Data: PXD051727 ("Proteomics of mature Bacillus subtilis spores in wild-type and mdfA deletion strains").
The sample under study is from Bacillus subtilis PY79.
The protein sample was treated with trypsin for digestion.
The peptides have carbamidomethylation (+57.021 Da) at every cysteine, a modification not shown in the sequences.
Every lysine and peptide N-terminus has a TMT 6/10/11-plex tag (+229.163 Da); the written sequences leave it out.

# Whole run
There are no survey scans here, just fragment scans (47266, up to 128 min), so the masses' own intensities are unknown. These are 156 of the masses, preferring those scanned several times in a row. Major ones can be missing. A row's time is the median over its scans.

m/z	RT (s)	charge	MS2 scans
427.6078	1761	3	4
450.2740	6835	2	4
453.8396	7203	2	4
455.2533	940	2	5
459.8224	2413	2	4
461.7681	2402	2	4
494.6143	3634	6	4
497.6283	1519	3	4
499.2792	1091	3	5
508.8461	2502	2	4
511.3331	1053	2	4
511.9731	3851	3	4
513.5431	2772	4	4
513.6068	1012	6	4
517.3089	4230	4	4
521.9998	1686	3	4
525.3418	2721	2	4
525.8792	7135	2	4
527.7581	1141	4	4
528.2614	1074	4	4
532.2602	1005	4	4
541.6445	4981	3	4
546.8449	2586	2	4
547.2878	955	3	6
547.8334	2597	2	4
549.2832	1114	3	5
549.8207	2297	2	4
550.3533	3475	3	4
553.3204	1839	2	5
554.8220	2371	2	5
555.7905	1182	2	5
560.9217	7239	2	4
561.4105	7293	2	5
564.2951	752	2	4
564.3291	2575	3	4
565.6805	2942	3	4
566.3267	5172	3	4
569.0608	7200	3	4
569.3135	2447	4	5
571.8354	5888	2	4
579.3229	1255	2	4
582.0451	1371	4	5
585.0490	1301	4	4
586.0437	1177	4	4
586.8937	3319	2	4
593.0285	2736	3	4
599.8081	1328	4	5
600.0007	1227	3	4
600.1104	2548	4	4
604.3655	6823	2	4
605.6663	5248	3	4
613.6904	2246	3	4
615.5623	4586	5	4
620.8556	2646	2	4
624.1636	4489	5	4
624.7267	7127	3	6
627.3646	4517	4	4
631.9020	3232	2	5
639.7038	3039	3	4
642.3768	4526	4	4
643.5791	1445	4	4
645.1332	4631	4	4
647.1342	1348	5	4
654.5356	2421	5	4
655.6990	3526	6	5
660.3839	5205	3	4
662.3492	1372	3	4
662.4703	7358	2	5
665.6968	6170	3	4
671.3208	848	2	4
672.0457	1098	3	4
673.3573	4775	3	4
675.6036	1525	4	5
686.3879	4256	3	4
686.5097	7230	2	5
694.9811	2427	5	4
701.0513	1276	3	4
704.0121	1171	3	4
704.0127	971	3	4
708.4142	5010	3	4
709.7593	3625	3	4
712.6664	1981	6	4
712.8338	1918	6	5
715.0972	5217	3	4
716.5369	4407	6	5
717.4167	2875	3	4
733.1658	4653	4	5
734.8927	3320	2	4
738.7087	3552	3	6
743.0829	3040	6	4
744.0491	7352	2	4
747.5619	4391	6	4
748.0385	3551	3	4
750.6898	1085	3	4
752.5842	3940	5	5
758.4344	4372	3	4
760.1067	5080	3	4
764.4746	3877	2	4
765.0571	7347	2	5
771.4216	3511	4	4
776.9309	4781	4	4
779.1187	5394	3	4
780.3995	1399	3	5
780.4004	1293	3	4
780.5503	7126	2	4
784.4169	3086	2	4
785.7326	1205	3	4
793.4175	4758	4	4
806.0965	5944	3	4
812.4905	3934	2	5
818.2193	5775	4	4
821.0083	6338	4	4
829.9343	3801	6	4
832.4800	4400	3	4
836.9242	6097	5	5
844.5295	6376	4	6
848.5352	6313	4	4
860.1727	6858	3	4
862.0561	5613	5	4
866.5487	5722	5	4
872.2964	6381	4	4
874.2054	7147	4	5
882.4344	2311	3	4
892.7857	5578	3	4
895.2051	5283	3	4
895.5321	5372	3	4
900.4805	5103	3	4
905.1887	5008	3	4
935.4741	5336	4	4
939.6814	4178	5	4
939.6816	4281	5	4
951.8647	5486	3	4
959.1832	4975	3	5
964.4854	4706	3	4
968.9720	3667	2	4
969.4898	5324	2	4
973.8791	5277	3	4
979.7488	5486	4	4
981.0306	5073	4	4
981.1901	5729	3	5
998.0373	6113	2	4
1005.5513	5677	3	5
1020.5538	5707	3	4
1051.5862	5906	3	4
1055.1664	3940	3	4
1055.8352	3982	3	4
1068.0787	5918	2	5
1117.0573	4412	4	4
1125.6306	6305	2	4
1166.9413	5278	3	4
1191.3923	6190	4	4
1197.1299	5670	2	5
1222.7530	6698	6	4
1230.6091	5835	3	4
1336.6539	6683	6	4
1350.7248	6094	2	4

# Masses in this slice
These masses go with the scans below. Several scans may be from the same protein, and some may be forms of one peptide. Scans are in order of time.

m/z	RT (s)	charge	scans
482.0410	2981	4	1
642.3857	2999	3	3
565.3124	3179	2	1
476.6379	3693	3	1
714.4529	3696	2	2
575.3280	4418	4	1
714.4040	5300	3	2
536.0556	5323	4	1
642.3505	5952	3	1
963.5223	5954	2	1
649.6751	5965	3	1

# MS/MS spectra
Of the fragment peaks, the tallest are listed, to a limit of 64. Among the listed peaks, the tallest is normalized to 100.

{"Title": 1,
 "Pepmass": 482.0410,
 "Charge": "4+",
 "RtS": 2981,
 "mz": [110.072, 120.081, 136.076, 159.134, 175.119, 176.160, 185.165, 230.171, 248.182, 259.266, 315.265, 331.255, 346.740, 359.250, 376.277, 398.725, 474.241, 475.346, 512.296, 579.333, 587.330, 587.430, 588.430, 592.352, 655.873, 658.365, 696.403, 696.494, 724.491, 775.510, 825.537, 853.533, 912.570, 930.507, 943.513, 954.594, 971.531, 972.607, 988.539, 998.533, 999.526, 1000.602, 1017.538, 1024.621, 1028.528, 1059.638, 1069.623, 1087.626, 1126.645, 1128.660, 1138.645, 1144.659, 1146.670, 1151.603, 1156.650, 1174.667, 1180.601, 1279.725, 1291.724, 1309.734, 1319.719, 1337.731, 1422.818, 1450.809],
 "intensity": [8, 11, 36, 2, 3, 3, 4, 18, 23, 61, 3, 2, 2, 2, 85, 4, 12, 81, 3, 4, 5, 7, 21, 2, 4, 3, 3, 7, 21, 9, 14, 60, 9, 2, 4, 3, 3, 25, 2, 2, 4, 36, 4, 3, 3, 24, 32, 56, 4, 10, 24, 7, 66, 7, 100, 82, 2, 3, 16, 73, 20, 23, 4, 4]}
Fragment ions: 110.072 imm(H), 120.081 imm(F), 136.076 imm(Y), 230.171 cleaved tag, 359.250 y1-NH3, 376.277 y1, 475.346 y2, 587.430 b1, 588.430 y3, 696.494 a2, 724.491 b2, 825.537 a3, 853.533 b3, 972.607 a4, 1000.602 b4, 1059.638 a5, 1069.623 b5-H2O, 1087.626 b5, 1146.670 a6, 1156.650 b6-H2O, 1174.667 b6, 1309.734 a7, 1319.719 b7-H2O, 1337.731 b7, 1422.818 a8, 1450.809 b8
Best match: KHEFSSYLVK, 0.99
From: 1-pyrroline-5-carboxylate dehydrogenase (rocA, P39634)

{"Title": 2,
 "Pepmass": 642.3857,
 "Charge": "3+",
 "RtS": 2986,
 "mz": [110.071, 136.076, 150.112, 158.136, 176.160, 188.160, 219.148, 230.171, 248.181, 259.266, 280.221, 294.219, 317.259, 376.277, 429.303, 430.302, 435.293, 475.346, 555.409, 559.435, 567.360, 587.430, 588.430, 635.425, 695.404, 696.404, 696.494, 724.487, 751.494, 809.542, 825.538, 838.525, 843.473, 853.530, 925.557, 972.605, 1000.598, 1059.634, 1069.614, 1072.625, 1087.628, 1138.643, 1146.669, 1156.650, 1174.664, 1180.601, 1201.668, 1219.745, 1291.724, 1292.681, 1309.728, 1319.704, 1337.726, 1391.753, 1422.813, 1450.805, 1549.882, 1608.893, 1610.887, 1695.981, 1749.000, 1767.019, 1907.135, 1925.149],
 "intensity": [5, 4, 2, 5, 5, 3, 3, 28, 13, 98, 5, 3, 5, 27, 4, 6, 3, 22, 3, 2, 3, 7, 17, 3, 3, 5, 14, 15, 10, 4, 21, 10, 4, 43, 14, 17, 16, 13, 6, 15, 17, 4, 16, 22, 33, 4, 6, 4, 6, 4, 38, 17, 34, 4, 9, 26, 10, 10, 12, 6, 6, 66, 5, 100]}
Same neutral mass as scan 1, in a different charge state and at about the same time. The peaks in common include that scan's b4, b5, b6, b7, b8, y1, y2 and y3.
Fragment ions: 110.071 imm(H), 136.076 imm(Y), 230.171 cleaved tag, 294.219 b1^2, 376.277 y1, 475.346 y2, 559.435 a1, 587.430 b1, 588.430 y3, 696.494 a2, 724.487 b2, 751.494 y4, 825.538 a3, 838.525 y5, 853.530 b3, 925.557 y6, 972.605 a4, 1000.598 b4, 1059.634 a5, 1069.614 b5-H2O, 1072.625 y7, 1087.628 b5, 1146.669 a6, 1156.650 b6-H2O, 1174.664 b6, 1201.668 y8, 1309.728 a7, 1337.726 b7, 1422.813 a8, 1450.805 b8, 1549.882 b9, 1925.149 prec
Best match: KHEFSSYLVK, 0.99
From: 1-pyrroline-5-carboxylate dehydrogenase (rocA, P39634)

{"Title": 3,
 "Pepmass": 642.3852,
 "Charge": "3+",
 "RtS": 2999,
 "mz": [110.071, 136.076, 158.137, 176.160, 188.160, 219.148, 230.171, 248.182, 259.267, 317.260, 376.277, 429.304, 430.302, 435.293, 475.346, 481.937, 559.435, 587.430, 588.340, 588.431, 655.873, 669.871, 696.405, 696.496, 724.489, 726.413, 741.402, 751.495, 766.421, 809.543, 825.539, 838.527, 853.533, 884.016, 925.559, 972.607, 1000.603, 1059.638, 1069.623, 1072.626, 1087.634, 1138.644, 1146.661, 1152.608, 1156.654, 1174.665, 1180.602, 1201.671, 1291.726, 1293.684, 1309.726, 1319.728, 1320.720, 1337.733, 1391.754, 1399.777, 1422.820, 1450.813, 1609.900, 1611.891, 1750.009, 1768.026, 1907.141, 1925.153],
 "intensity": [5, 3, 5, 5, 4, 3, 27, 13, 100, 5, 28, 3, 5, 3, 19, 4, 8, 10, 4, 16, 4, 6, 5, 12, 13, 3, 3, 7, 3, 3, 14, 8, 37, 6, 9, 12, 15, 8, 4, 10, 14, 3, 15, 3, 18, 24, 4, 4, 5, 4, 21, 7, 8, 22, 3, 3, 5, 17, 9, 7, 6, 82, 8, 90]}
Same neutral mass as scan 1, in a different charge state and at about the same time. Shared peaks include scan 1's b4, b5, b6, b7, b8, y1, y2 and y3.
Fragment ions: 110.071 imm(H), 136.076 imm(Y), 230.171 cleaved tag, 376.277 y1, 475.346 y2, 559.435 a1, 587.430 b1, 588.431 y3, 669.871 y9^2, 696.496 a2, 724.489 b2, 751.495 y4, 825.539 a3, 838.527 y5, 853.533 b3, 925.559 y6, 972.607 a4, 1000.603 b4, 1059.638 a5, 1069.623 b5-H2O, 1072.626 y7, 1087.634 b5, 1156.654 b6-H2O, 1174.665 b6, 1201.671 y8, 1319.728 b7-H2O, 1320.720 b7-H2O+i, 1337.733 b7, 1422.820 a8, 1450.813 b8, 1925.153 prec
Best match: KHEFSSYLVK, 0.99
From: 1-pyrroline-5-carboxylate dehydrogenase (rocA, P39634)

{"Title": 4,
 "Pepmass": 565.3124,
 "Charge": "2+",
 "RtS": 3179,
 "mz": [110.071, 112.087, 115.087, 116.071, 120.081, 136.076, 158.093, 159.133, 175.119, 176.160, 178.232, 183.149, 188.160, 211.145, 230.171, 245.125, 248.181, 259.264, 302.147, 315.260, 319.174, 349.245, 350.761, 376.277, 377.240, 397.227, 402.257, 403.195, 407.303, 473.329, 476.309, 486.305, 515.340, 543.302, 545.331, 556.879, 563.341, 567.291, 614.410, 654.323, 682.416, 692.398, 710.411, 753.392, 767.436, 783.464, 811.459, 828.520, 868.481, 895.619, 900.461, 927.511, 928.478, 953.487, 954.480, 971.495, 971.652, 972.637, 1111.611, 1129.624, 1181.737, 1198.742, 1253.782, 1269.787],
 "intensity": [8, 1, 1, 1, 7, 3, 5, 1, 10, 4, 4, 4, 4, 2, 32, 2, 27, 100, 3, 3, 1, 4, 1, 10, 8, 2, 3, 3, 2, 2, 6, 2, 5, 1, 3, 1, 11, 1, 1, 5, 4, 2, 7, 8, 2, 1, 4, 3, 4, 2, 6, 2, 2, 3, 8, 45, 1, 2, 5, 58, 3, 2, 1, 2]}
Fragment ions: 112.087 imm(R-NH3), 120.081 imm(F), 158.093 y1-NH3, 175.119 y1, 230.171 cleaved tag, 245.125 y2-NH3, 302.147 y3-NH3, 319.174 y3, 349.245 a1, 377.240 b1, 403.195 y4-NH3, 476.309 b2, 545.331 b3-H2O, 563.341 b3, 567.291 y5, 654.323 y6, 682.416 a4, 692.398 b4-H2O, 710.411 b4, 753.392 y7, 783.464 a5, 811.459 b5, 868.481 b6, 1129.624 prec
Best match: FVSFTGSR, 0.99
From: 1-pyrroline-5-carboxylate dehydrogenase (rocA, P39634)

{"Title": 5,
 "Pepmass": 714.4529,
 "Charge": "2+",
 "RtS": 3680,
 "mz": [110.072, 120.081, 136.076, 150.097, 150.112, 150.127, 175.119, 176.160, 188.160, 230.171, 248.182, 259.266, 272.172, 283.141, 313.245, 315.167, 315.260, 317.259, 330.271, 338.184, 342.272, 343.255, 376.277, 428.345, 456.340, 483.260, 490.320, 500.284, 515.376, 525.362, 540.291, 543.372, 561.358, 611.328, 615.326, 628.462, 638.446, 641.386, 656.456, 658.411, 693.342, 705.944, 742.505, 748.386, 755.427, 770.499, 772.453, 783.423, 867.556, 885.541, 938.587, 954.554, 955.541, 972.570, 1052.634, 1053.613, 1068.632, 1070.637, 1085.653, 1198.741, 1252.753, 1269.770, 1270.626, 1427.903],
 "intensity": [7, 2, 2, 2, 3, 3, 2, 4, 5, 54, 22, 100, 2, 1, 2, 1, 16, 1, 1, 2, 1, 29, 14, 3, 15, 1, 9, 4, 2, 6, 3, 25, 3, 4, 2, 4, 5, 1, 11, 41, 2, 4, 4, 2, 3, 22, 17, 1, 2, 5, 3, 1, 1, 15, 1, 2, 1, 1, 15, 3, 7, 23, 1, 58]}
Fragment ions: 230.171 cleaved tag, 283.141 internal NPA, 315.167 internal SIN, 315.260 a1, 343.255 b1, 376.277 y1, 428.345 a2, 456.340 b2, 490.320 y2, 515.376 a3, 525.362 b3-H2O, 543.372 b3, 561.358 y3, 628.462 a4, 638.446 b4-H2O, 641.386 y4-NH3, 656.456 b4, 658.411 y4, 705.944 prec-NH3^2, 742.505 a5, 755.427 y5-NH3, 770.499 b5, 772.453 y5, 867.556 b6, 885.541 y6, 938.587 b7, 954.554 y7-H2O, 955.541 y7-NH3, 972.570 y7, 1052.634 b8, 1068.632 y8-NH3, 1085.653 y8, 1427.903 prec
Best match: IISINPANK, 0.99
From: 1-pyrroline-5-carboxylate dehydrogenase (rocA, P39634)

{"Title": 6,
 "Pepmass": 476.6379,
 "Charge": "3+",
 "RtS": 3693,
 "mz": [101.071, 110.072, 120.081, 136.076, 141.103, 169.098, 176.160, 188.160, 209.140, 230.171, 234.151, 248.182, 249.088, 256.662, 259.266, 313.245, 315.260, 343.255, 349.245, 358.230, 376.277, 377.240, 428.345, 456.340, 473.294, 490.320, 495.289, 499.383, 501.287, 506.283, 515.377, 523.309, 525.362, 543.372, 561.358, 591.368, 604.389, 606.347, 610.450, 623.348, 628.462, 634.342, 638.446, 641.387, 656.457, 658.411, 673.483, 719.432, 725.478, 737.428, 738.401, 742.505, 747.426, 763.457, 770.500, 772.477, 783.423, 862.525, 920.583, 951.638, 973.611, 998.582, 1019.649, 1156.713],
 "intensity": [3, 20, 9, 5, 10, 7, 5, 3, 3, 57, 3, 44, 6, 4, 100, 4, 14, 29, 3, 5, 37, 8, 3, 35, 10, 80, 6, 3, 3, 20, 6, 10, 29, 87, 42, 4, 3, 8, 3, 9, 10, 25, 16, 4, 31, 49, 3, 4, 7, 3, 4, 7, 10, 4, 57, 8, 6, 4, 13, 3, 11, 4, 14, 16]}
The same neutral mass as scan 5, at another charge and at about the same time. Recurring here: that scan's b2, b3, b4, b5, y1, y2, y3 and y4.
Fragment ions: 141.103 internal PA-CO, 169.098 internal PA, 230.171 cleaved tag, 315.260 a1, 343.255 b1, 376.277 y1, 428.345 a2, 456.340 b2, 473.294 y2-NH3, 490.320 y2, 515.377 a3, 525.362 b3-H2O, 543.372 b3, 561.358 y3, 628.462 a4, 638.446 b4-H2O, 641.387 y4-NH3, 656.457 b4, 658.411 y4, 742.505 a5, 770.500 b5, 920.583 b7-H2O
Best match: IISINPANK, 0.99
From: 1-pyrroline-5-carboxylate dehydrogenase (rocA, P39634)

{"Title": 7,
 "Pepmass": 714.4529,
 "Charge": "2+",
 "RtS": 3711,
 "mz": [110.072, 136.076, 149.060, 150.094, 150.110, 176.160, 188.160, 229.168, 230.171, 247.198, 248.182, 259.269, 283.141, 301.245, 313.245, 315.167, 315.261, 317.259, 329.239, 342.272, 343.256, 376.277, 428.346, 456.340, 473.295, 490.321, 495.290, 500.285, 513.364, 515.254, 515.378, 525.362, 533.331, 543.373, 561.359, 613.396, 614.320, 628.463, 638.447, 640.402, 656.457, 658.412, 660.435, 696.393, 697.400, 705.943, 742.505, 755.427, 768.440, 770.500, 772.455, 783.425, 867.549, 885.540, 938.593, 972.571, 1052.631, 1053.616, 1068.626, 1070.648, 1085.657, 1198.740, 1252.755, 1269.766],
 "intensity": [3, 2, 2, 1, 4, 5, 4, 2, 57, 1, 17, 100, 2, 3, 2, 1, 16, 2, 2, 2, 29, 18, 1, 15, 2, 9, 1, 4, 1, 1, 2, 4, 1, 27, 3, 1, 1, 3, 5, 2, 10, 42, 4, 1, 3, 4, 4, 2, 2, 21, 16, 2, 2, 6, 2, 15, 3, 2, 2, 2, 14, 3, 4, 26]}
The same precursor as scan 5. Shared peaks include scan 5's y1, y2, y3, y4, y5, y6, y7 and y8.
Fragment ions: 230.171 cleaved tag, 283.141 internal NPA, 315.167 internal SIN, 315.261 a1, 343.256 b1, 376.277 y1, 428.346 a2, 456.340 b2, 473.295 y2-NH3, 490.321 y2, 515.378 a3, 525.362 b3-H2O, 543.373 b3, 561.359 y3, 628.463 a4, 638.447 b4-H2O, 640.402 y4-H2O, 656.457 b4, 658.412 y4, 705.943 prec-NH3^2, 742.505 a5, 755.427 y5-NH3, 770.500 b5, 772.455 y5, 867.549 b6, 885.540 y6, 938.593 b7, 972.571 y7, 1052.631 b8, 1068.626 y8-NH3, 1085.657 y8
Best match: IISINPANK, 0.99
From: 1-pyrroline-5-carboxylate dehydrogenase (rocA, P39634)

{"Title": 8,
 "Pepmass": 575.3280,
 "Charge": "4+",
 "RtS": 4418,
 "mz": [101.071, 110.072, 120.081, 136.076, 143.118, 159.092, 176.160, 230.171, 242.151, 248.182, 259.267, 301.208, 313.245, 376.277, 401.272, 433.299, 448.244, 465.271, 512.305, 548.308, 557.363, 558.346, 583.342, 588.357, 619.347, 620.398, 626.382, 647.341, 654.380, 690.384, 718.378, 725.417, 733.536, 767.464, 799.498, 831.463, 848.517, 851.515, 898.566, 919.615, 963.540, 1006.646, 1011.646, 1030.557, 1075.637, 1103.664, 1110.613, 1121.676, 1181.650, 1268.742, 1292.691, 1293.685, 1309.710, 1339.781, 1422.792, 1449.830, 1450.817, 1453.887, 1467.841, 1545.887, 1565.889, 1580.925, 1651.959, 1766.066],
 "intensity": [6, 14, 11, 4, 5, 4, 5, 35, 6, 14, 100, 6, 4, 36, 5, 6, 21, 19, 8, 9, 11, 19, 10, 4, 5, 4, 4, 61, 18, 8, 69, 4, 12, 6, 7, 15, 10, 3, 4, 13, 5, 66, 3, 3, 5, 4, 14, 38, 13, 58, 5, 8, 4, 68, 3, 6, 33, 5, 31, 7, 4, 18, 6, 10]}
Fragment ions: 101.071 imm(Q), 120.081 imm(F), 159.092 imm(W), 230.171 cleaved tag, 242.151 internal LQ, 301.208 b1, 376.277 y1, 448.244 b2, 512.305 b3-CH4SO, 548.308 a3, 583.342 b4-CH4SO, 619.347 a4, 647.341 b4, 654.380 b5-CH4SO, 690.384 a5, 718.378 b5, 725.417 y8-H2O^2, 733.536 y2, 767.464 b6-CH4SO, 831.463 b6, 919.615 y3, 1006.646 y4, 1030.557 b8, 1103.664 y5-H2O, 1121.676 y5, 1268.742 y6, 1339.781 y7, 1449.830 y8-H2O, 1450.817 y8-NH3, 1467.841 y8, 1580.925 y9, 1651.959 y10
Best match: AM(ox)QAALQAFDSWKK, 0.99
From: 1-pyrroline-5-carboxylate dehydrogenase (rocA, P39634)

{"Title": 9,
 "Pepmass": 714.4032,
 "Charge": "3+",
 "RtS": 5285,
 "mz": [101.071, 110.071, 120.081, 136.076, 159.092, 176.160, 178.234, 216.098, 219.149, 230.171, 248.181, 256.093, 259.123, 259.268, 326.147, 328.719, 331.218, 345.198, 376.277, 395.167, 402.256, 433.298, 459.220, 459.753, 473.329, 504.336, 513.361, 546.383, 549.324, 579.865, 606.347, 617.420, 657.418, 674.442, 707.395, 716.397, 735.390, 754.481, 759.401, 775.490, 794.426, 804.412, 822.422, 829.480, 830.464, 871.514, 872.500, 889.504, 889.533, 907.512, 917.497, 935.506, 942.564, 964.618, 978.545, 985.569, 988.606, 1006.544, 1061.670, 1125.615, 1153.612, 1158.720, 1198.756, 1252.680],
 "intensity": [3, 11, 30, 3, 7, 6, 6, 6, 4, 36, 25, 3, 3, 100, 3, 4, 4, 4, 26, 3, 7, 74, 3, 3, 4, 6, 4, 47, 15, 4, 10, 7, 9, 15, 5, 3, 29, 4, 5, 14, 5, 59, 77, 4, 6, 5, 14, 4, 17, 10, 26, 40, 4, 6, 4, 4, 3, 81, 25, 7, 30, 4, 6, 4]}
Fragment ions: 101.071 imm(Q), 120.081 imm(F), 216.098 internal NT, 230.171 cleaved tag, 331.218 b1, 376.277 y1, 402.256 b2, 433.298 y2, 546.383 y3, 549.324 b3, 606.347 b4, 657.418 y4-NH3, 674.442 y4, 707.395 a5, 735.390 b5, 775.490 y5, 794.426 a6, 804.412 b6-H2O, 822.422 b6, 872.500 y6-NH3, 889.533 y6, 907.512 a7, 917.497 b7-H2O, 935.506 b7, 978.545 a8, 988.606 y7, 1006.544 b8, 1125.615 a9, 1153.612 b9, 1252.680 b10
Best match: TAFGESLAFVNTQLGK, 0.99
From: 1-pyrroline-5-carboxylate dehydrogenase (rocA, P39634)

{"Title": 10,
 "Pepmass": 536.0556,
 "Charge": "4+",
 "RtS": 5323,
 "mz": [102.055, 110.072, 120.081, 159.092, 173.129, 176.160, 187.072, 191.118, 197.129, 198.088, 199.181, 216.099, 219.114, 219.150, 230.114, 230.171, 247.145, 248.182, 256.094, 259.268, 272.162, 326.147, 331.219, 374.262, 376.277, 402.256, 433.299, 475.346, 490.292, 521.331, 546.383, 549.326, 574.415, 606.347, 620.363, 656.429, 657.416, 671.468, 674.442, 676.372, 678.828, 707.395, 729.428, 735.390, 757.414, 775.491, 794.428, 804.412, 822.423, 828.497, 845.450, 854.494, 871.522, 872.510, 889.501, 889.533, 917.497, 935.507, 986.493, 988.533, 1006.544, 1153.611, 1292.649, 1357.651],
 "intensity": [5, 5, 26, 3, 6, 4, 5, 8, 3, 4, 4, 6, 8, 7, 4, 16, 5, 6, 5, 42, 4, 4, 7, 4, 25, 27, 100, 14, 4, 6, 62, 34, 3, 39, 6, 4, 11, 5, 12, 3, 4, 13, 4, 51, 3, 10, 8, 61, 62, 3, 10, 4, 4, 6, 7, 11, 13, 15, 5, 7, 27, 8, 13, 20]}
Same neutral mass as scan 9, at another charge. Shared peaks include scan 9's b8, b9, y1, y2, y3, y4, y5 and y6.
Fragment ions: 102.055 imm(E), 120.081 imm(F), 187.072 internal GE, 191.118 internal AF-CO, 198.088 internal NT-H2O, 216.099 internal NT, 219.114 internal AF, 219.150 internal FV-CO, 230.114 internal TQ, 230.171 cleaved tag, 247.145 internal FV, 272.162 internal SLA, 331.219 b1, 374.262 a2, 376.277 y1, 402.256 b2, 433.299 y2, 521.331 a3, 546.383 y3, 549.326 b3, 606.347 b4, 656.429 y4-H2O, 657.416 y4-NH3, 674.442 y4, 707.395 a5, 735.390 b5, 775.491 y5, 794.428 a6, 804.412 b6-H2O, 822.423 b6, 871.522 y6-H2O, 872.510 y6-NH3, 889.533 y6, 917.497 b7-H2O, 935.507 b7, 988.533 b8-H2O, 1006.544 b8, 1153.611 b9
Best match: TAFGESLAFVNTQLGK, 0.99
From: 1-pyrroline-5-carboxylate dehydrogenase (rocA, P39634)

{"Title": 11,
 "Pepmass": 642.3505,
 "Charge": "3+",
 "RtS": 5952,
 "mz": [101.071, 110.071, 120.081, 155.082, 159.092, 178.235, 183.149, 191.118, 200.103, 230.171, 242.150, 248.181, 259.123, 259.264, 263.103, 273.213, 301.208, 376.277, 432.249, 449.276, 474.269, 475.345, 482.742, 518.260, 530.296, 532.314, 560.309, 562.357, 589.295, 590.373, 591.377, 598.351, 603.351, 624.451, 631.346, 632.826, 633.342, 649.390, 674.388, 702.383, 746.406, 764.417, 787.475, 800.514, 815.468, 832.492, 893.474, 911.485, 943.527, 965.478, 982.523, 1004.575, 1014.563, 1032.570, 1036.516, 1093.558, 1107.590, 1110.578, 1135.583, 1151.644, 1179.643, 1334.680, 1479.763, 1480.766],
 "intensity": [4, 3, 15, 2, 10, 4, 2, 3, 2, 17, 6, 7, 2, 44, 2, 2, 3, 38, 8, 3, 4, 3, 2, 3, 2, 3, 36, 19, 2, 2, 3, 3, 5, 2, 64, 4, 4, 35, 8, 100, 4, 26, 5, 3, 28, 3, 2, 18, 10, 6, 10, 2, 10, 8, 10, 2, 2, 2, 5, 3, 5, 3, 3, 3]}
Fragment ions: 101.071 imm(Q), 120.081 imm(F), 159.092 imm(W), 200.103 internal QA, 230.171 cleaved tag, 242.150 internal LQ, 263.103 internal FD, 273.213 a1, 301.208 b1, 376.277 y1, 432.249 b2, 532.314 a3, 560.309 b3, 562.357 y2, 603.351 a4, 631.346 b4, 649.390 y3, 674.388 a5, 702.383 b5, 746.406 y4-H2O, 764.417 y4, 787.475 a6, 815.468 b6, 893.474 y5-H2O, 911.485 y5, 943.527 b7, 982.523 y6, 1014.563 b8, 1093.558 y7-NH3, 1110.578 y7
Best match: AMQAALQAFDSWK, 0.99
From: 1-pyrroline-5-carboxylate dehydrogenase (rocA, P39634)

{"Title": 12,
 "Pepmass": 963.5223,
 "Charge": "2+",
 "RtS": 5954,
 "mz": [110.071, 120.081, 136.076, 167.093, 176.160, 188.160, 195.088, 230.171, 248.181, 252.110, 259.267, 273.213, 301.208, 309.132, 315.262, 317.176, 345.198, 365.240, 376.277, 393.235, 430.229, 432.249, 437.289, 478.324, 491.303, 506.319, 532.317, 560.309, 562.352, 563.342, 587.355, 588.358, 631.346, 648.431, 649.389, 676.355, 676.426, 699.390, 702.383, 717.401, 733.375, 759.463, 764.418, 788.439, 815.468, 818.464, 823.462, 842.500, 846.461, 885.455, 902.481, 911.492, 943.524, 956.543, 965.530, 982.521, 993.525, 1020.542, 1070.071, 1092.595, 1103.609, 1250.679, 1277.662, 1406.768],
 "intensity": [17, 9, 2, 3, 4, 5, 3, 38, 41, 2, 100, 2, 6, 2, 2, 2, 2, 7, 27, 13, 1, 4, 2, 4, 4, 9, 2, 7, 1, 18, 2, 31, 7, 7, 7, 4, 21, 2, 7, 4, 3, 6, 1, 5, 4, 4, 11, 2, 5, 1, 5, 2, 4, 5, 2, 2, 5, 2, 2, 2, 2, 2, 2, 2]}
Fragment ions: 120.081 imm(F), 230.171 cleaved tag, 273.213 a1, 301.208 b1, 376.277 y1, 432.249 b2, 532.317 a3, 560.309 b3, 562.352 y2, 631.346 b4, 649.389 y3, 702.383 b5, 764.418 y4, 815.468 b6, 911.492 y5, 943.524 b7, 982.521 y6
Best match: AMQAALQAFDSWK with an M+1 precursor, 0.99
From: 1-pyrroline-5-carboxylate dehydrogenase (rocA, P39634)

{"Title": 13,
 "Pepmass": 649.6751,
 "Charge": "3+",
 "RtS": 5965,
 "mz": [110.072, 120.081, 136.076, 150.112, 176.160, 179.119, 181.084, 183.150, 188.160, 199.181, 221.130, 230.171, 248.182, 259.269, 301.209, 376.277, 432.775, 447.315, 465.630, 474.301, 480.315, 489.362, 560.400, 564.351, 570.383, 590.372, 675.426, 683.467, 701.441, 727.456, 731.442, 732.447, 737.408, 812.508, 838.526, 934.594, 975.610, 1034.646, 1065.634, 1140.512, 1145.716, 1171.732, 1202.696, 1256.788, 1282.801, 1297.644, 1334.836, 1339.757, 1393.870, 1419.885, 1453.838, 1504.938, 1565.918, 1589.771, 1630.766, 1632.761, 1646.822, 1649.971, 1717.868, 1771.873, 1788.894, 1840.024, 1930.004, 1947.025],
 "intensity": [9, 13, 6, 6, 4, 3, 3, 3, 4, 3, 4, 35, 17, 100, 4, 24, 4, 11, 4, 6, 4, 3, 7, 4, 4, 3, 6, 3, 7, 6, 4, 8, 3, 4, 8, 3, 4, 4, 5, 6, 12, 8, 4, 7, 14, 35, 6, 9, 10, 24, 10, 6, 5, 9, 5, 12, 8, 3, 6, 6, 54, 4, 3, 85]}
Fragment ions: no assignments
Best match: no reliable match

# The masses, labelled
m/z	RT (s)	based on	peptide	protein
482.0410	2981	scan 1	KHEFSSYLVK	rocA
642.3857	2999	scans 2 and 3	KHEFSSYLVK	rocA
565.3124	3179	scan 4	FVSFTGSR	rocA
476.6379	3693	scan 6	IISINPANK	rocA
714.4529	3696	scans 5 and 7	IISINPANK	rocA
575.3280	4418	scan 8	AM(ox)QAALQAFDSWKK	rocA
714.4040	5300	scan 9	TAFGESLAFVNTQLGK	rocA
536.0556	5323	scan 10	TAFGESLAFVNTQLGK	rocA
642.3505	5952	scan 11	AMQAALQAFDSWK	rocA
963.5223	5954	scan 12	AMQAALQAFDSWK with an M+1 precursor	rocA
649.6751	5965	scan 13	not assigned	-

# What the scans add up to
- Scans 1, 2, 3, 4, 5, 6, 7, 8, 9, 10, 11 and 12: 6 peptides of 1-pyrroline-5-carboxylate dehydrogenase (rocA, P39634). These scans cover residues 20-35, 52-60, 78-91, 112-121 and 253-260 of its 515 residues.